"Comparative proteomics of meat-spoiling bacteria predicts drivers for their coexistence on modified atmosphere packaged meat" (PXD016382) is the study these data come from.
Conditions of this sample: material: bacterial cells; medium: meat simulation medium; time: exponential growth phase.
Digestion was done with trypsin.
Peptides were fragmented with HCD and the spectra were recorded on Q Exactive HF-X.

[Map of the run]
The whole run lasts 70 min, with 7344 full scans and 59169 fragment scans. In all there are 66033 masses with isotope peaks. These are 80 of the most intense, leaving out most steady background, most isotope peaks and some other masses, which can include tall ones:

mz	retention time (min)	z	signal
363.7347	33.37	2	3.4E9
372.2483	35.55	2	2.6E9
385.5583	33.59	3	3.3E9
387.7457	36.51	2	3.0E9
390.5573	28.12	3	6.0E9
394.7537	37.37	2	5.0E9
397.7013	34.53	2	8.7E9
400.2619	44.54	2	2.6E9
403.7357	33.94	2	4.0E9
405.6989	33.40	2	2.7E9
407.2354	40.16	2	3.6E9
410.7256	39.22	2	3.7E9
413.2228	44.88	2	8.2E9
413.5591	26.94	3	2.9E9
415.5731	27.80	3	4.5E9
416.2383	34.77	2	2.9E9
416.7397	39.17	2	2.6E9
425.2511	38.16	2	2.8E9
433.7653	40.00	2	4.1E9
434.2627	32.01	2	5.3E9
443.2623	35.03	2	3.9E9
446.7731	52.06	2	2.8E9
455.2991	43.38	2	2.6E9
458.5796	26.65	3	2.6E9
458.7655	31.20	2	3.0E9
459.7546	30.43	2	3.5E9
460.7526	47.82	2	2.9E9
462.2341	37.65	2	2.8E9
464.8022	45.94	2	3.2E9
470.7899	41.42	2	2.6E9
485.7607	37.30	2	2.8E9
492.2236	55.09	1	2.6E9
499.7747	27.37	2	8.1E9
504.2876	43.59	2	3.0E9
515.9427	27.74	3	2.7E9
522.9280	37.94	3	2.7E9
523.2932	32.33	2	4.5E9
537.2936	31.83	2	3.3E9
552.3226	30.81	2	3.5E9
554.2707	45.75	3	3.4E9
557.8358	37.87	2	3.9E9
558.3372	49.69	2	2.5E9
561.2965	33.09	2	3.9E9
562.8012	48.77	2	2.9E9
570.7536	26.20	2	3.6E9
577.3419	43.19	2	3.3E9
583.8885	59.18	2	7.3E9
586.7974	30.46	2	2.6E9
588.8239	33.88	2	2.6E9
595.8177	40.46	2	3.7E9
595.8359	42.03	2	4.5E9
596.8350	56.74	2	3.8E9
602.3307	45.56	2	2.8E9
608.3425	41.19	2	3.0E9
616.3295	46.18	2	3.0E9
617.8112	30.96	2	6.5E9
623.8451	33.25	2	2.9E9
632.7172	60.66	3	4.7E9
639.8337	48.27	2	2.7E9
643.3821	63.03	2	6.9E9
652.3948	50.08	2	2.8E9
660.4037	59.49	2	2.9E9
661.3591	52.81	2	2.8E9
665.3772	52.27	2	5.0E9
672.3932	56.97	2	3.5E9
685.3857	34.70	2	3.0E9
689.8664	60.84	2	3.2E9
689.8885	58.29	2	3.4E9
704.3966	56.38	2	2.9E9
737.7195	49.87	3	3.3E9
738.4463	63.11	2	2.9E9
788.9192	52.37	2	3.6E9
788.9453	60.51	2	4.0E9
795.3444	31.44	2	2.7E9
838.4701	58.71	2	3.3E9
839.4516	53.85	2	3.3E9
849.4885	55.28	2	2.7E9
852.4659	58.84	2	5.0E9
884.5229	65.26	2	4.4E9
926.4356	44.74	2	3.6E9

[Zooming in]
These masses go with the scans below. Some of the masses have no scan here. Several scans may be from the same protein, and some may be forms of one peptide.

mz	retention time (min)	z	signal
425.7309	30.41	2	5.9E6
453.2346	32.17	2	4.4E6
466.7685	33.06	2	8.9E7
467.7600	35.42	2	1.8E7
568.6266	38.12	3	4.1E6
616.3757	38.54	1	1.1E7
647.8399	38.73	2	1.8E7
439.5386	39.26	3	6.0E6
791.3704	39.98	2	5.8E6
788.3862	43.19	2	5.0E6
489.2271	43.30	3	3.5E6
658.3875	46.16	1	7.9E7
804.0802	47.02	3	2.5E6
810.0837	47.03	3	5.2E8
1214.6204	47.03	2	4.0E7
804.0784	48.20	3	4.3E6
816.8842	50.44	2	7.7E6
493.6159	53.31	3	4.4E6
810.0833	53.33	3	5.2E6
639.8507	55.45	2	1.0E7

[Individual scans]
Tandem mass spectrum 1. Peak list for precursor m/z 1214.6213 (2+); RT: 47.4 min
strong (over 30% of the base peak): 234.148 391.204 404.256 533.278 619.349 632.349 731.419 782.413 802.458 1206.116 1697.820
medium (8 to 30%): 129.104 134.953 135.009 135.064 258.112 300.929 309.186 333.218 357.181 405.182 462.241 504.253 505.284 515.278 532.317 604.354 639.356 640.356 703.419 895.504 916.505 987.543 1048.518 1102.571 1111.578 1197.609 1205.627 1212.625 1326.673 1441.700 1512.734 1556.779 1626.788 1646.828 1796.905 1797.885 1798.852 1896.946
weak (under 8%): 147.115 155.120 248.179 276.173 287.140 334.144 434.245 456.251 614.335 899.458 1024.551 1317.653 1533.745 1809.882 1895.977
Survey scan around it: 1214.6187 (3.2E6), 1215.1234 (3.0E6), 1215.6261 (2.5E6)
Shortlist:
- KFDAAVVANADNTSELYSQAVSK [99%]
Fragment assignments: 129.104 y1-H2O, 147.115 y1, 234.148 y2, 248.179 a2, 258.112 int(DAA), 276.173 b2, 287.140 int(SQA), 333.218 y3, 334.144 int(FDA), 357.181 int(DAAV), 391.204 b3, 404.256 y4, 405.182 int(FDAA), 434.245 a4, 462.241 b4, 505.284 a5, 532.317 y5, 533.278 b5, 604.354 a6, 614.335 b6-H2O, 619.349 y6, 632.349 b6, 731.419 b7, 782.413 y7, 802.458 b8, 895.504 y8, 916.505 b9, 987.543 b10, 1024.551 y9, 1048.518 b20++, 1102.571 b11, 1111.578 y10, 1205.627 precursor-H2O++, 1206.116 precursor-NH3++, 1212.625 y11, 1317.653 b13, 1326.673 y12, 1441.700 y13, 1512.734 y14, 1533.745 b15, 1626.788 y15, 1646.828 b16, 1697.820 y16, 1796.905 y17, 1809.882 b17, 1895.977 y18

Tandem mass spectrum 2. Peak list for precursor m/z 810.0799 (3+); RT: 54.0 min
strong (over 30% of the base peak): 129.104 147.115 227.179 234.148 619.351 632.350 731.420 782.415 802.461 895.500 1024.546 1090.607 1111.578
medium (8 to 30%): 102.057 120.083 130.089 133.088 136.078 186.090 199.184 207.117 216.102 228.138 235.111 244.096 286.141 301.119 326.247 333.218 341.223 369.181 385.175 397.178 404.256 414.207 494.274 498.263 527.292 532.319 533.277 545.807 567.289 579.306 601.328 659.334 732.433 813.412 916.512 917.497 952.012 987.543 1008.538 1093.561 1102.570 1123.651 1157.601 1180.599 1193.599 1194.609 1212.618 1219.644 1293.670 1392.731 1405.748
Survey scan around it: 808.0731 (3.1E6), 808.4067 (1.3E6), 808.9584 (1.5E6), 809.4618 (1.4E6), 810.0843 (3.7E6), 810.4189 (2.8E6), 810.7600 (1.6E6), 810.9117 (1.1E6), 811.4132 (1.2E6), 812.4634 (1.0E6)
Same neutral mass as scan 1, at another charge, but 7 min later. Recurring here: that scan's y4, y5, y6, y7, y8, y9, y10 and y11.
Shortlist:
- KFDAAVVANADNTSELYSQAVSK [99%]
Fragment assignments: 102.057 imm. E, 120.083 imm. F, 129.104 y1-H2O, 130.089 y1-NH3, 136.078 imm. Y, 147.115 y1, 186.090 int(AN), 216.102 int(NT), 234.148 y2, 301.119 int(NAD), 333.218 y3, 341.223 int(AAVV), 404.256 y4, 494.274 b10++, 532.319 y5, 533.277 b5, 619.351 y6, 632.350 b6, 659.334 b13++, 731.420 b7, 782.415 y7, 802.461 b8, 895.500 y8, 987.543 b10, 1024.546 y9, 1093.561 y10-H2O, 1102.570 b11, 1111.578 y10, 1194.609 y11-H2O, 1212.618 y11

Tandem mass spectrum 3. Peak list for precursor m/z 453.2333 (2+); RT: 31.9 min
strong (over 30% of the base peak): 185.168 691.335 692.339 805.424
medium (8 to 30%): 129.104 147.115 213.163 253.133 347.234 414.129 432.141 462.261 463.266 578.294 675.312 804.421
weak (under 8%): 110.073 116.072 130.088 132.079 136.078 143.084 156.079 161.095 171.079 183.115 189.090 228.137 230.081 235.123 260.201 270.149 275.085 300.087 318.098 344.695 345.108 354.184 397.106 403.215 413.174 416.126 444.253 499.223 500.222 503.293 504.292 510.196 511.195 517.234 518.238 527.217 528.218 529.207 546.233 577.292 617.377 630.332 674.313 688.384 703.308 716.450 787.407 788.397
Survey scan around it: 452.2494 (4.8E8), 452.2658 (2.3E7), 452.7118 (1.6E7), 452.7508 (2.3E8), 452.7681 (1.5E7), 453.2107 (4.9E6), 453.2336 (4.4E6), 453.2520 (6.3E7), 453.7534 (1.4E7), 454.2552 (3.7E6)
Shortlist: no confident match

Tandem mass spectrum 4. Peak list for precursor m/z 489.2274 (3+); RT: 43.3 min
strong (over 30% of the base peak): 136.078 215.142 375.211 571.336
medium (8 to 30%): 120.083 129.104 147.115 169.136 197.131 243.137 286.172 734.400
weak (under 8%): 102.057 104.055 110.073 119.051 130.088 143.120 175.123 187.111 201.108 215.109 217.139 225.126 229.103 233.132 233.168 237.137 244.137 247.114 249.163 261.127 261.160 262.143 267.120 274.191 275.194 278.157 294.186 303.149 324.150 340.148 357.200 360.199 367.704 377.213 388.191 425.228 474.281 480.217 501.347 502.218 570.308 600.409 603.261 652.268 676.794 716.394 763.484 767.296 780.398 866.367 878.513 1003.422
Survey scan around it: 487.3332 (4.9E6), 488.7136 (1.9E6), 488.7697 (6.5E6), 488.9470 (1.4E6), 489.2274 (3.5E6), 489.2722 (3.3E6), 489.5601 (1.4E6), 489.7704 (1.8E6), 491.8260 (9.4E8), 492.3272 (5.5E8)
Shortlist:
- LFAMHVN[+0.9840]GDSMDK [90%]
Fragment assignments: 104.055 imm. M, 110.073 imm. H, 120.083 imm. F, 129.104 y1-H2O, 130.088 y1-NH3, 147.115 y1, 233.168 a2, 261.160 b2, 262.143 y2, 480.217 y4, 502.218 y9++, 603.261 y11++, 652.268 y6, 676.794 y12++, 767.296 y7, 866.367 y8, 1003.422 y9

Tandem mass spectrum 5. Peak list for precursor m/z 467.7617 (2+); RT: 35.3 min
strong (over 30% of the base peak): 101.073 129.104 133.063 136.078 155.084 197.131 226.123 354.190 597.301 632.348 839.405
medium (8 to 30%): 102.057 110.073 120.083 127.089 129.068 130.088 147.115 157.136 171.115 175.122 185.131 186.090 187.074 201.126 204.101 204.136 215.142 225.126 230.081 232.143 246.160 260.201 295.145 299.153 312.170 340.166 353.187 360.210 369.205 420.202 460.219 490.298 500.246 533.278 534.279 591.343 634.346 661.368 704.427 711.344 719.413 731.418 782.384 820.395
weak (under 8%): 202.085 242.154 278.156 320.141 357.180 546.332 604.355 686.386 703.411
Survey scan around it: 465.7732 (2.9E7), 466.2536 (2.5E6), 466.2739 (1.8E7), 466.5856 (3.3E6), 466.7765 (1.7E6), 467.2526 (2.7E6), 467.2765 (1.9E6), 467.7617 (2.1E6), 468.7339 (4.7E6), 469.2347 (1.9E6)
Against scan 2, this peptide measures about 1493.71 Da lighter. Recurring here: scan 2's b5, b6 and b7.
Shortlist:
- KFDAAVVAN [99%]
Fragment assignments: 120.083 imm. F, 133.063 y1, 186.090 y2-H2O, 187.074 y2-NH3, 204.101 y2, 533.278 b5, 604.355 a6, 632.348 b6, 731.418 b7

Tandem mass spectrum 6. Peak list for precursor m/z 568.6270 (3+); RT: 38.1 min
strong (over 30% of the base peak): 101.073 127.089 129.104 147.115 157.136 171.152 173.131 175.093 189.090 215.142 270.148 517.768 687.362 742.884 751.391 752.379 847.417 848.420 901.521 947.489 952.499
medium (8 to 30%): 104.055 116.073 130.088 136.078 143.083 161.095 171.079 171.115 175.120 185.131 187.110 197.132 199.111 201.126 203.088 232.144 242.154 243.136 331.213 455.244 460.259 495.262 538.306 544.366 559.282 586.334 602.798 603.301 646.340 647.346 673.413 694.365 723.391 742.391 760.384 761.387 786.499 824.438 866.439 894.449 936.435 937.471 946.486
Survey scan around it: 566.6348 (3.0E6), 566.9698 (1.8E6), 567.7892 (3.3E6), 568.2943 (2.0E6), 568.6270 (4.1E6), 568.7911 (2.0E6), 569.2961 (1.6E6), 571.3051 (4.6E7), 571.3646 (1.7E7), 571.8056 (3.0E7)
Shortlist:
- AMQSDGNVDLEQLRK [99%]
Fragment assignments: 101.073 imm. Q, 104.055 imm. M, 129.104 y1-H2O, 130.088 y1-NH3, 147.115 y1, 175.093 a2, 203.088 b2, 544.366 y4, 586.334 y10++, 673.413 y5, 687.362 y12++, 742.391 y13-H2O++, 742.884 y13-NH3++, 751.391 y13++, 786.499 y6, 901.521 y7
Further peaks fit a co-eluting peptide: STVSNWEVGR (2+), giving 175.120 y1, 189.090 b2, 232.144 y2, 331.213 y3, 460.259 y4, 646.340 y5, 760.384 y6, 847.417 y7, 946.486 y8

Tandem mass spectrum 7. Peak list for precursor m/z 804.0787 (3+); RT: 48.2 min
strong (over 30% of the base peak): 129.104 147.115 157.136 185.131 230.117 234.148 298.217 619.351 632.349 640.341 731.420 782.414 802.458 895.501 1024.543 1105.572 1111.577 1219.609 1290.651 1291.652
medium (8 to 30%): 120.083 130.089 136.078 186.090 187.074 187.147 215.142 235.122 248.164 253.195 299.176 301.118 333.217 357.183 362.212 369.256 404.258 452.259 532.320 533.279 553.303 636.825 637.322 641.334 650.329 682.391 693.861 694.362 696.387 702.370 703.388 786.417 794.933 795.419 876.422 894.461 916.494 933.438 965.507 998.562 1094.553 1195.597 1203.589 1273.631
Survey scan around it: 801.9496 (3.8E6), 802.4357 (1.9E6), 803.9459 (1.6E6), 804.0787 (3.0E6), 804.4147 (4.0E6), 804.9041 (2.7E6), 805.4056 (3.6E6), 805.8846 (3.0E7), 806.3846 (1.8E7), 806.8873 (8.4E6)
Shortlist:
- KFDAAVVANADNT[-18.0106]SELYSQAVSK [45%]
- KFDAAVVANAD[-18.0106]NTSELYSQAVSK [40%]
- other [15%]
Fragment assignments (first sequence): 120.083 imm. F, 129.104 y1-H2O, 130.089 y1-NH3, 136.078 imm. Y, 147.115 y1, 186.090 int(AN), 187.074 int(DA), 234.148 y2, 299.176 int(QAV), 301.118 int(NAD), 333.217 y3, 357.183 int(DAAV), 404.258 y4, 532.320 y5, 533.279 b5, 619.351 y6, 632.349 b6, 650.329 b13++, 731.420 b7, 782.414 y7, 802.458 b8, 895.501 y8, 916.494 b9, 1024.543 y9, 1094.553 y10-NH3, 1111.577 y10, 1290.651 y12-H2O, 1291.652 y12-H2O isotope

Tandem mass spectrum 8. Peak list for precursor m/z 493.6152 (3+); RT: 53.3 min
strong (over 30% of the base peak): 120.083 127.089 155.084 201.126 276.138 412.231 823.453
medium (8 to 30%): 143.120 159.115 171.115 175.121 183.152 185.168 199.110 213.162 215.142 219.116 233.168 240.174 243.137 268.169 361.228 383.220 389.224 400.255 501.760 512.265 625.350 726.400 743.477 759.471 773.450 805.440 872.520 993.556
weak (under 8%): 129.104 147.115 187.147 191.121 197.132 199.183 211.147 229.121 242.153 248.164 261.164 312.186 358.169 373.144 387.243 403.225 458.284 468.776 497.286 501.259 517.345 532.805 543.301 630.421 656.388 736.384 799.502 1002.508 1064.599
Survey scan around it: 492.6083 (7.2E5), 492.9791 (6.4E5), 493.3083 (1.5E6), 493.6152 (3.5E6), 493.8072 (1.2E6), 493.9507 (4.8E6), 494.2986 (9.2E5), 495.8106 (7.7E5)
Shortlist:
- GPIFAGLPTLEAHR [99%]
Fragment assignments: 120.083 imm. F, 127.089 a2, 143.120 int(GL-CO), 155.084 b2, 171.115 int(GL), 175.121 y1, 183.152 int(PI-CO), 187.147 int(TL-CO), 191.121 int(FA-CO), 197.132 int(TL-H2O), 199.110 int(PT), 211.147 int(PI), 215.142 int(TL), 219.116 int(FA), 233.168 int(IF-CO), 240.174 a3, 242.153 int(AGL), 243.137 int(LE), 261.164 int(IF), 268.169 b3, 276.138 int(FAG), 383.220 y3, 389.224 int(IFAG), 403.225 y7-H2O++, 412.231 y7++, 468.776 y8++, 497.286 y9++, 512.265 y4, 532.805 y10++, 543.301 b6, 625.350 y5, 656.388 b7, 726.400 y6, 805.440 y7-H2O, 823.453 y7, 993.556 y9, 1064.599 y10

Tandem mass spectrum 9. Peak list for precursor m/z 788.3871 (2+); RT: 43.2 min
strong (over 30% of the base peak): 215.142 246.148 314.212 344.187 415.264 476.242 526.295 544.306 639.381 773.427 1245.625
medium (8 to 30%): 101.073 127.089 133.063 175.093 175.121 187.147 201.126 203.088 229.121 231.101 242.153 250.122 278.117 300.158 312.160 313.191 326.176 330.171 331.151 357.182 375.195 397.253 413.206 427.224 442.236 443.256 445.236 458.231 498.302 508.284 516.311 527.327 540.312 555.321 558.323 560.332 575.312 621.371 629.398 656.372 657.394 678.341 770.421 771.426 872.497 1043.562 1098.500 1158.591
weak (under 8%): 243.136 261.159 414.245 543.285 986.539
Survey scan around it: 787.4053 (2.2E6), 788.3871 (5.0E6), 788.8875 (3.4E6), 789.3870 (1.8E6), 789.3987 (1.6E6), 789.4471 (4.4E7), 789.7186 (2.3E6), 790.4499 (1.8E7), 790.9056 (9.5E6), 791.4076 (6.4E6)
Shortlist:
- AMQSDGNVDLEQLR [99%]
Fragment assignments: 101.073 imm. Q, 175.093 a2, 175.121 y1, 203.088 b2, 331.151 b3, 678.341 y12-H2O++, 773.427 y6, 872.497 y7, 986.539 y8, 1043.562 y9, 1158.591 y10, 1245.625 y11

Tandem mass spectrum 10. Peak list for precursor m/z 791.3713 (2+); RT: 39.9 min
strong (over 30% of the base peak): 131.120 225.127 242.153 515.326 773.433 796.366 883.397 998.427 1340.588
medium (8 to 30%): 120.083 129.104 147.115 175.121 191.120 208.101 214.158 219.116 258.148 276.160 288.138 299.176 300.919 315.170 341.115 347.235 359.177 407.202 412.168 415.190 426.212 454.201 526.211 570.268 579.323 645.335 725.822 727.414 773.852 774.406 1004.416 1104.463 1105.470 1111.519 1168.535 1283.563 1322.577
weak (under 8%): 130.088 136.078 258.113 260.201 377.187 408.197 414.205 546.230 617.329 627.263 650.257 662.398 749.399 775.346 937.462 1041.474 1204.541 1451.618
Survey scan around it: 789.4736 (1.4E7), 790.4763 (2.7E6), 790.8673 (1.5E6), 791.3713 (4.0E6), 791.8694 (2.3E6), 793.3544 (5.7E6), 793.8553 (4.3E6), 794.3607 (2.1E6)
Shortlist:
- LQGN[+0.9840]GIDSPEYMEK [99%]
Fragment assignments: 129.104 y1-H2O, 130.088 y1-NH3, 136.078 imm. Y, 147.115 y1, 214.158 a2, 225.127 b2-NH3, 242.153 b2, 258.148 y2-H2O, 276.160 y2, 299.176 b3, 407.202 y3, 414.205 b4, 454.201 b5-NH3, 570.268 y4, 650.257 int(PEYME), 725.822 y13-H2O++, 796.366 y6, 883.397 y7, 998.427 y8, 1111.519 y9, 1168.535 y10, 1283.563 y11, 1322.577 y12-H2O, 1340.588 y12, 1451.618 y13-NH3

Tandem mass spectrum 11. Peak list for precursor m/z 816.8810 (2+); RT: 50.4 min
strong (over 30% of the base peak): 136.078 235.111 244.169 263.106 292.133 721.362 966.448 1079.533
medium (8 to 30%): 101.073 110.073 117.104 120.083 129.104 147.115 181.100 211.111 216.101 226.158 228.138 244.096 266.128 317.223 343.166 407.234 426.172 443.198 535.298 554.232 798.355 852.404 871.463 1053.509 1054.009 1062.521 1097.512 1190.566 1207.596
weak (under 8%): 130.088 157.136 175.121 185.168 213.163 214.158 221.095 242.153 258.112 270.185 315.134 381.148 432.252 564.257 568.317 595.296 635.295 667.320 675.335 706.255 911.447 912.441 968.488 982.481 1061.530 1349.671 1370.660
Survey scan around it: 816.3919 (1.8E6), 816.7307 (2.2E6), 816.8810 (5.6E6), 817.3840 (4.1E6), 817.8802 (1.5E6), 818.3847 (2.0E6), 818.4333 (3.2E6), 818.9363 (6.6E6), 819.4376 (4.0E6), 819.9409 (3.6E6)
Shortlist:
- DFYQINMGEGAYPK [99%]
Fragment assignments: 101.073 imm. Q, 120.083 imm. F, 129.104 y1-H2O, 130.088 y1-NH3, 136.078 imm. Y, 147.115 y1, 214.158 int(QI-CO), 226.158 y2-H2O, 228.138 int(IN), 235.111 a2, 242.153 int(QI), 244.096 int(GEG), 244.169 y2, 258.112 int(EGA), 263.106 b2, 292.133 int(YQ), 315.134 int(GEGA), 407.234 y3, 426.172 b3, 535.298 y5, 554.232 b4, 595.296 y11-H2O++, 667.320 b5, 721.362 y7, 852.404 y8, 966.448 y9, 1061.530 y10-H2O, 1079.533 y10, 1190.566 y11-NH3, 1207.596 y11, 1370.660 y12

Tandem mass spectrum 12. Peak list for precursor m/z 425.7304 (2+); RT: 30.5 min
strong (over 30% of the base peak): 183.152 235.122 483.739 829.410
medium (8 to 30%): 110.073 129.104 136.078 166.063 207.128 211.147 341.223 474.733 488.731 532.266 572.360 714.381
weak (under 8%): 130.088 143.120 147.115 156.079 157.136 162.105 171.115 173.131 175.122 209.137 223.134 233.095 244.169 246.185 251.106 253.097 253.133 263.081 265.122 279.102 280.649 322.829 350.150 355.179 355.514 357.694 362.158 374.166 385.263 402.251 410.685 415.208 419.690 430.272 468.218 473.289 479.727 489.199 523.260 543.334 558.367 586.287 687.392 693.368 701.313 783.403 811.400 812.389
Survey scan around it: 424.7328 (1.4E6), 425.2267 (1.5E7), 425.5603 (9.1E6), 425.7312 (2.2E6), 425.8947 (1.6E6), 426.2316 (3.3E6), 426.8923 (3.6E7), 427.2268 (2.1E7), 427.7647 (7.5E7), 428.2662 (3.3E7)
Shortlist:
- YDVAVQR [90%]
Fragment assignments: 136.078 imm. Y, 175.122 y1, 251.106 a2, 279.102 b2, 402.251 y3, 473.289 y4, 572.360 y5, 687.392 y6

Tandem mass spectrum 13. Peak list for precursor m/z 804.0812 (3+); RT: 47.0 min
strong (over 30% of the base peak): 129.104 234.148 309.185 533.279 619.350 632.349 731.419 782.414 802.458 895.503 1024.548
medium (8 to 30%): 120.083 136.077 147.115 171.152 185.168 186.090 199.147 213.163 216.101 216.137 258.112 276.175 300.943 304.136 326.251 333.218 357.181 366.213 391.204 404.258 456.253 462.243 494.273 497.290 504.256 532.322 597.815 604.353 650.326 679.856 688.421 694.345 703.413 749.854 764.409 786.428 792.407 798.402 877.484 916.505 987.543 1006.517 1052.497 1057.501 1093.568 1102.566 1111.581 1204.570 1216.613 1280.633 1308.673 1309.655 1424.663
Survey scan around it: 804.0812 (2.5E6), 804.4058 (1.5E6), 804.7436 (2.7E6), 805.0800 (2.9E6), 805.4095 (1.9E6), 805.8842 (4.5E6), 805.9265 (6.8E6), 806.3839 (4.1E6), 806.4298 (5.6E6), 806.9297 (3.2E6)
Relative to scan 2, the neutral mass is about 18.00 Da lighter. Recurring here: that scan's y3, y4, y5, y6, y7, y8, y9 and y10. Moved by the same mass, divided by the ion's charge: that scan's b13++ to 650.326.
Shortlist:
- KFDAAVVANADNT[-18.0106]SELYSQAVSK [85%]
- other [15%]
Fragment assignments: 120.083 imm. F, 129.104 y1-H2O, 136.077 imm. Y, 147.115 y1, 171.152 int(VV-CO), 186.090 int(AN), 199.147 int(VV), 216.101 int(SQ), 216.137 y2-H2O, 234.148 y2, 258.112 int(DAA), 276.175 b2, 333.218 y3, 357.181 int(DAAV), 366.213 b7++, 391.204 b3, 404.258 y4, 462.243 b4, 494.273 b10++, 532.322 y5, 533.279 b5, 597.815 y11++, 604.353 a6, 619.350 y6, 632.349 b6, 650.326 b13++, 731.419 b7, 749.854 b15-NH3++, 764.409 y7-H2O, 782.414 y7, 798.402 precursor-NH3+++, 802.458 b8, 877.484 y8-H2O, 895.503 y8, 916.505 b9, 987.543 b10, 1024.548 y9, 1093.568 y10-H2O, 1102.566 b11, 1111.581 y10, 1216.613 b12, 1308.673 y12

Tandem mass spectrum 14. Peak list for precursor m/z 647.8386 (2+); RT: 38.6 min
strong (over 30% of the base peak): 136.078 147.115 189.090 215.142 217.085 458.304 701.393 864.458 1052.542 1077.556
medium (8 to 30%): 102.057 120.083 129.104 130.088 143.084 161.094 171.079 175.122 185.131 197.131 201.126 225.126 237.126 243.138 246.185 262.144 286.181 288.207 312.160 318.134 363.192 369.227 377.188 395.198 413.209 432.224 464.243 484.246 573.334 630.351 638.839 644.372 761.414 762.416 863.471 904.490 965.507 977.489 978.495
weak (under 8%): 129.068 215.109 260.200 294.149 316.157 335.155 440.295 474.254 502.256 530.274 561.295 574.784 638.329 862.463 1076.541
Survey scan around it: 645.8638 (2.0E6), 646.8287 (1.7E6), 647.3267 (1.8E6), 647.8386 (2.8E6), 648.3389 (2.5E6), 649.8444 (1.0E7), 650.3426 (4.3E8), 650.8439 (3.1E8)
Shortlist:
- ELSTYGADPTIK [99%]
Fragment assignments: 102.057 a1, 129.068 int(GA), 129.104 y1-H2O, 130.088 y1-NH3, 136.078 imm. Y, 147.115 y1, 161.094 int(ST-CO), 171.079 int(ST-H2O), 189.090 int(ST), 201.126 int(LS), 215.142 a2, 225.126 b2-H2O, 243.138 b2, 260.200 y2, 312.160 b3-H2O, 413.209 b4-H2O, 440.295 y4-H2O, 458.304 y4, 474.254 y9-H2O++, 573.334 y5, 638.839 precursor-H2O++, 644.372 y6, 701.393 y7, 864.458 y8, 965.507 y9, 1052.542 y10

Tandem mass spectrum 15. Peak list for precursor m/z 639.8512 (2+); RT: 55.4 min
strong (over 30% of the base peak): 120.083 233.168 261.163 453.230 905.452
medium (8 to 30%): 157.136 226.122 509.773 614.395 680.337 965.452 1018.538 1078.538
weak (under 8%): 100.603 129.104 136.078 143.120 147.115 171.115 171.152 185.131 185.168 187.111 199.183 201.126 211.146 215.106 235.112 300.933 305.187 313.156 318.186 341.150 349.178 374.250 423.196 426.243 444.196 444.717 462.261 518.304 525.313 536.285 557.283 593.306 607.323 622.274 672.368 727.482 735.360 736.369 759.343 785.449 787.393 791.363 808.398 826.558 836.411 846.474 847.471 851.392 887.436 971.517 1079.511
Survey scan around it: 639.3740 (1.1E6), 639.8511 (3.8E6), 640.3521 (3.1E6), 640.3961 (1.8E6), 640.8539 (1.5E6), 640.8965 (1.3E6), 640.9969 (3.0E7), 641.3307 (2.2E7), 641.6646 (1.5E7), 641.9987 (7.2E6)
Shortlist:
- FLLPQSMLSDK [99%]
Fragment assignments: 120.083 imm. F, 129.104 y1-H2O, 147.115 y1, 201.126 int(LS), 211.146 int(LP), 226.122 int(PQ), 233.168 a2, 261.163 b2, 313.156 int(PQS), 349.178 y3, 374.250 b3, 426.243 int(LPQS), 444.196 int(PQSM), 444.717 y8-NH3++, 453.230 y8++, 462.261 y4, 509.773 y9++, 557.283 int(PQSML), 593.306 y5, 680.337 y6, 808.398 y7, 887.436 y8-H2O, 905.452 y8, 1018.538 y9

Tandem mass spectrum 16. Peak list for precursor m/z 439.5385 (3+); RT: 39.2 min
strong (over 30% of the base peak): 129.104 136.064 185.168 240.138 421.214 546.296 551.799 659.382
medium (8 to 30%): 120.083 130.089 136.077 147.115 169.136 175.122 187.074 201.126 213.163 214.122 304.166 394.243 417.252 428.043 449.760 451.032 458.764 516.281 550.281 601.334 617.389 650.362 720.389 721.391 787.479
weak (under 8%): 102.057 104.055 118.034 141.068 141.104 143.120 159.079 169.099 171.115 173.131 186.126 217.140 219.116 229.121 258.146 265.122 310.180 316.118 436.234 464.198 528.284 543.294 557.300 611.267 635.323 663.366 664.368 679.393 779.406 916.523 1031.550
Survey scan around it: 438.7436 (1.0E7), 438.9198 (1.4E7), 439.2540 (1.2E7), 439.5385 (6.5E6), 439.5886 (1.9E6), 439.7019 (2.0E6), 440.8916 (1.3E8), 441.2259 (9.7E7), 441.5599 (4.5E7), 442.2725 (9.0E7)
Shortlist: no peptide assigned

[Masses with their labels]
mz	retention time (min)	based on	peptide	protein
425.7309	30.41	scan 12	YDVAVQR	5-formyltetrahydrofolate cyclo-ligase (A0A1D2LGT9)
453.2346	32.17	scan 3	unlabelled	-
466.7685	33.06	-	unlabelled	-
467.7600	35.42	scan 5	KFDAAVVAN	rpsT
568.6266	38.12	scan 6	AMQSDGNVDLEQLRK	Uncharacterized protein (A0A1D2KYD2)
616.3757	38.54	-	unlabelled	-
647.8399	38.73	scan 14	ELSTYGADPTIK	Uncharacterized protein (A0A1D2KYD2)
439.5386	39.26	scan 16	unlabelled	-
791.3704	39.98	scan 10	LQGN[+0.9840]GIDSPEYMEK	Uncharacterized protein (A0A1D2KYD2)
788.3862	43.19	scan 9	AMQSDGNVDLEQLR	Uncharacterized protein (A0A1D2KYD2)
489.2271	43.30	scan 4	LFAMHVN[+0.9840]GDSMDK	Predicted transcriptional regulator (A0A1D2KE12)
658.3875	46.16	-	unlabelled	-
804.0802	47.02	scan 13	KFDAAVVANADNT[-18.0106]SELYSQAVSK	rpsT
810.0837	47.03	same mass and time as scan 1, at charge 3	KFDAAVVANADNTSELYSQAVSK	rpsT
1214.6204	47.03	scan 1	KFDAAVVANADNTSELYSQAVSK	rpsT
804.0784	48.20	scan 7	KFDAAVVANADNT[-18.0106]SELYSQAVSK (site uncertain)	rpsT
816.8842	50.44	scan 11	DFYQINMGEGAYPK	Uncharacterized protein (A0A1D2KYD2)
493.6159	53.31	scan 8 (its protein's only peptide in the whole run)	GPIFAGLPTLEAHR	DUF871 domain-containing protein (A0A291BXW7) (rests on one peptide)
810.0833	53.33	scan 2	KFDAAVVANADNTSELYSQAVSK	rpsT
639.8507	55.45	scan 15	FLLPQSMLSDK	Predicted transcriptional regulator (A0A1D2KE12)

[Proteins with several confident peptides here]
- Scans 1, 2, 5, 7 and 13: 2 peptides of Small ribosomal subunit protein bS20 (rpsT, A0A1D2LFN6). These scans cover residues 34-56 of its 84 residues.
- Scans 4 and 15: 2 peptides of Predicted transcriptional regulator (BTBSAS_20280, A0A1D2KE12). These scans cover residues 115-138 of its 221 residues.
- Scans 6, 9, 10, 11 and 14: 5 peptides of Uncharacterized protein (CNY62_08835, A0A1D2KYD2). These scans cover residues 252-266, 270-283, 324-335 and 363-376 of its 489 residues.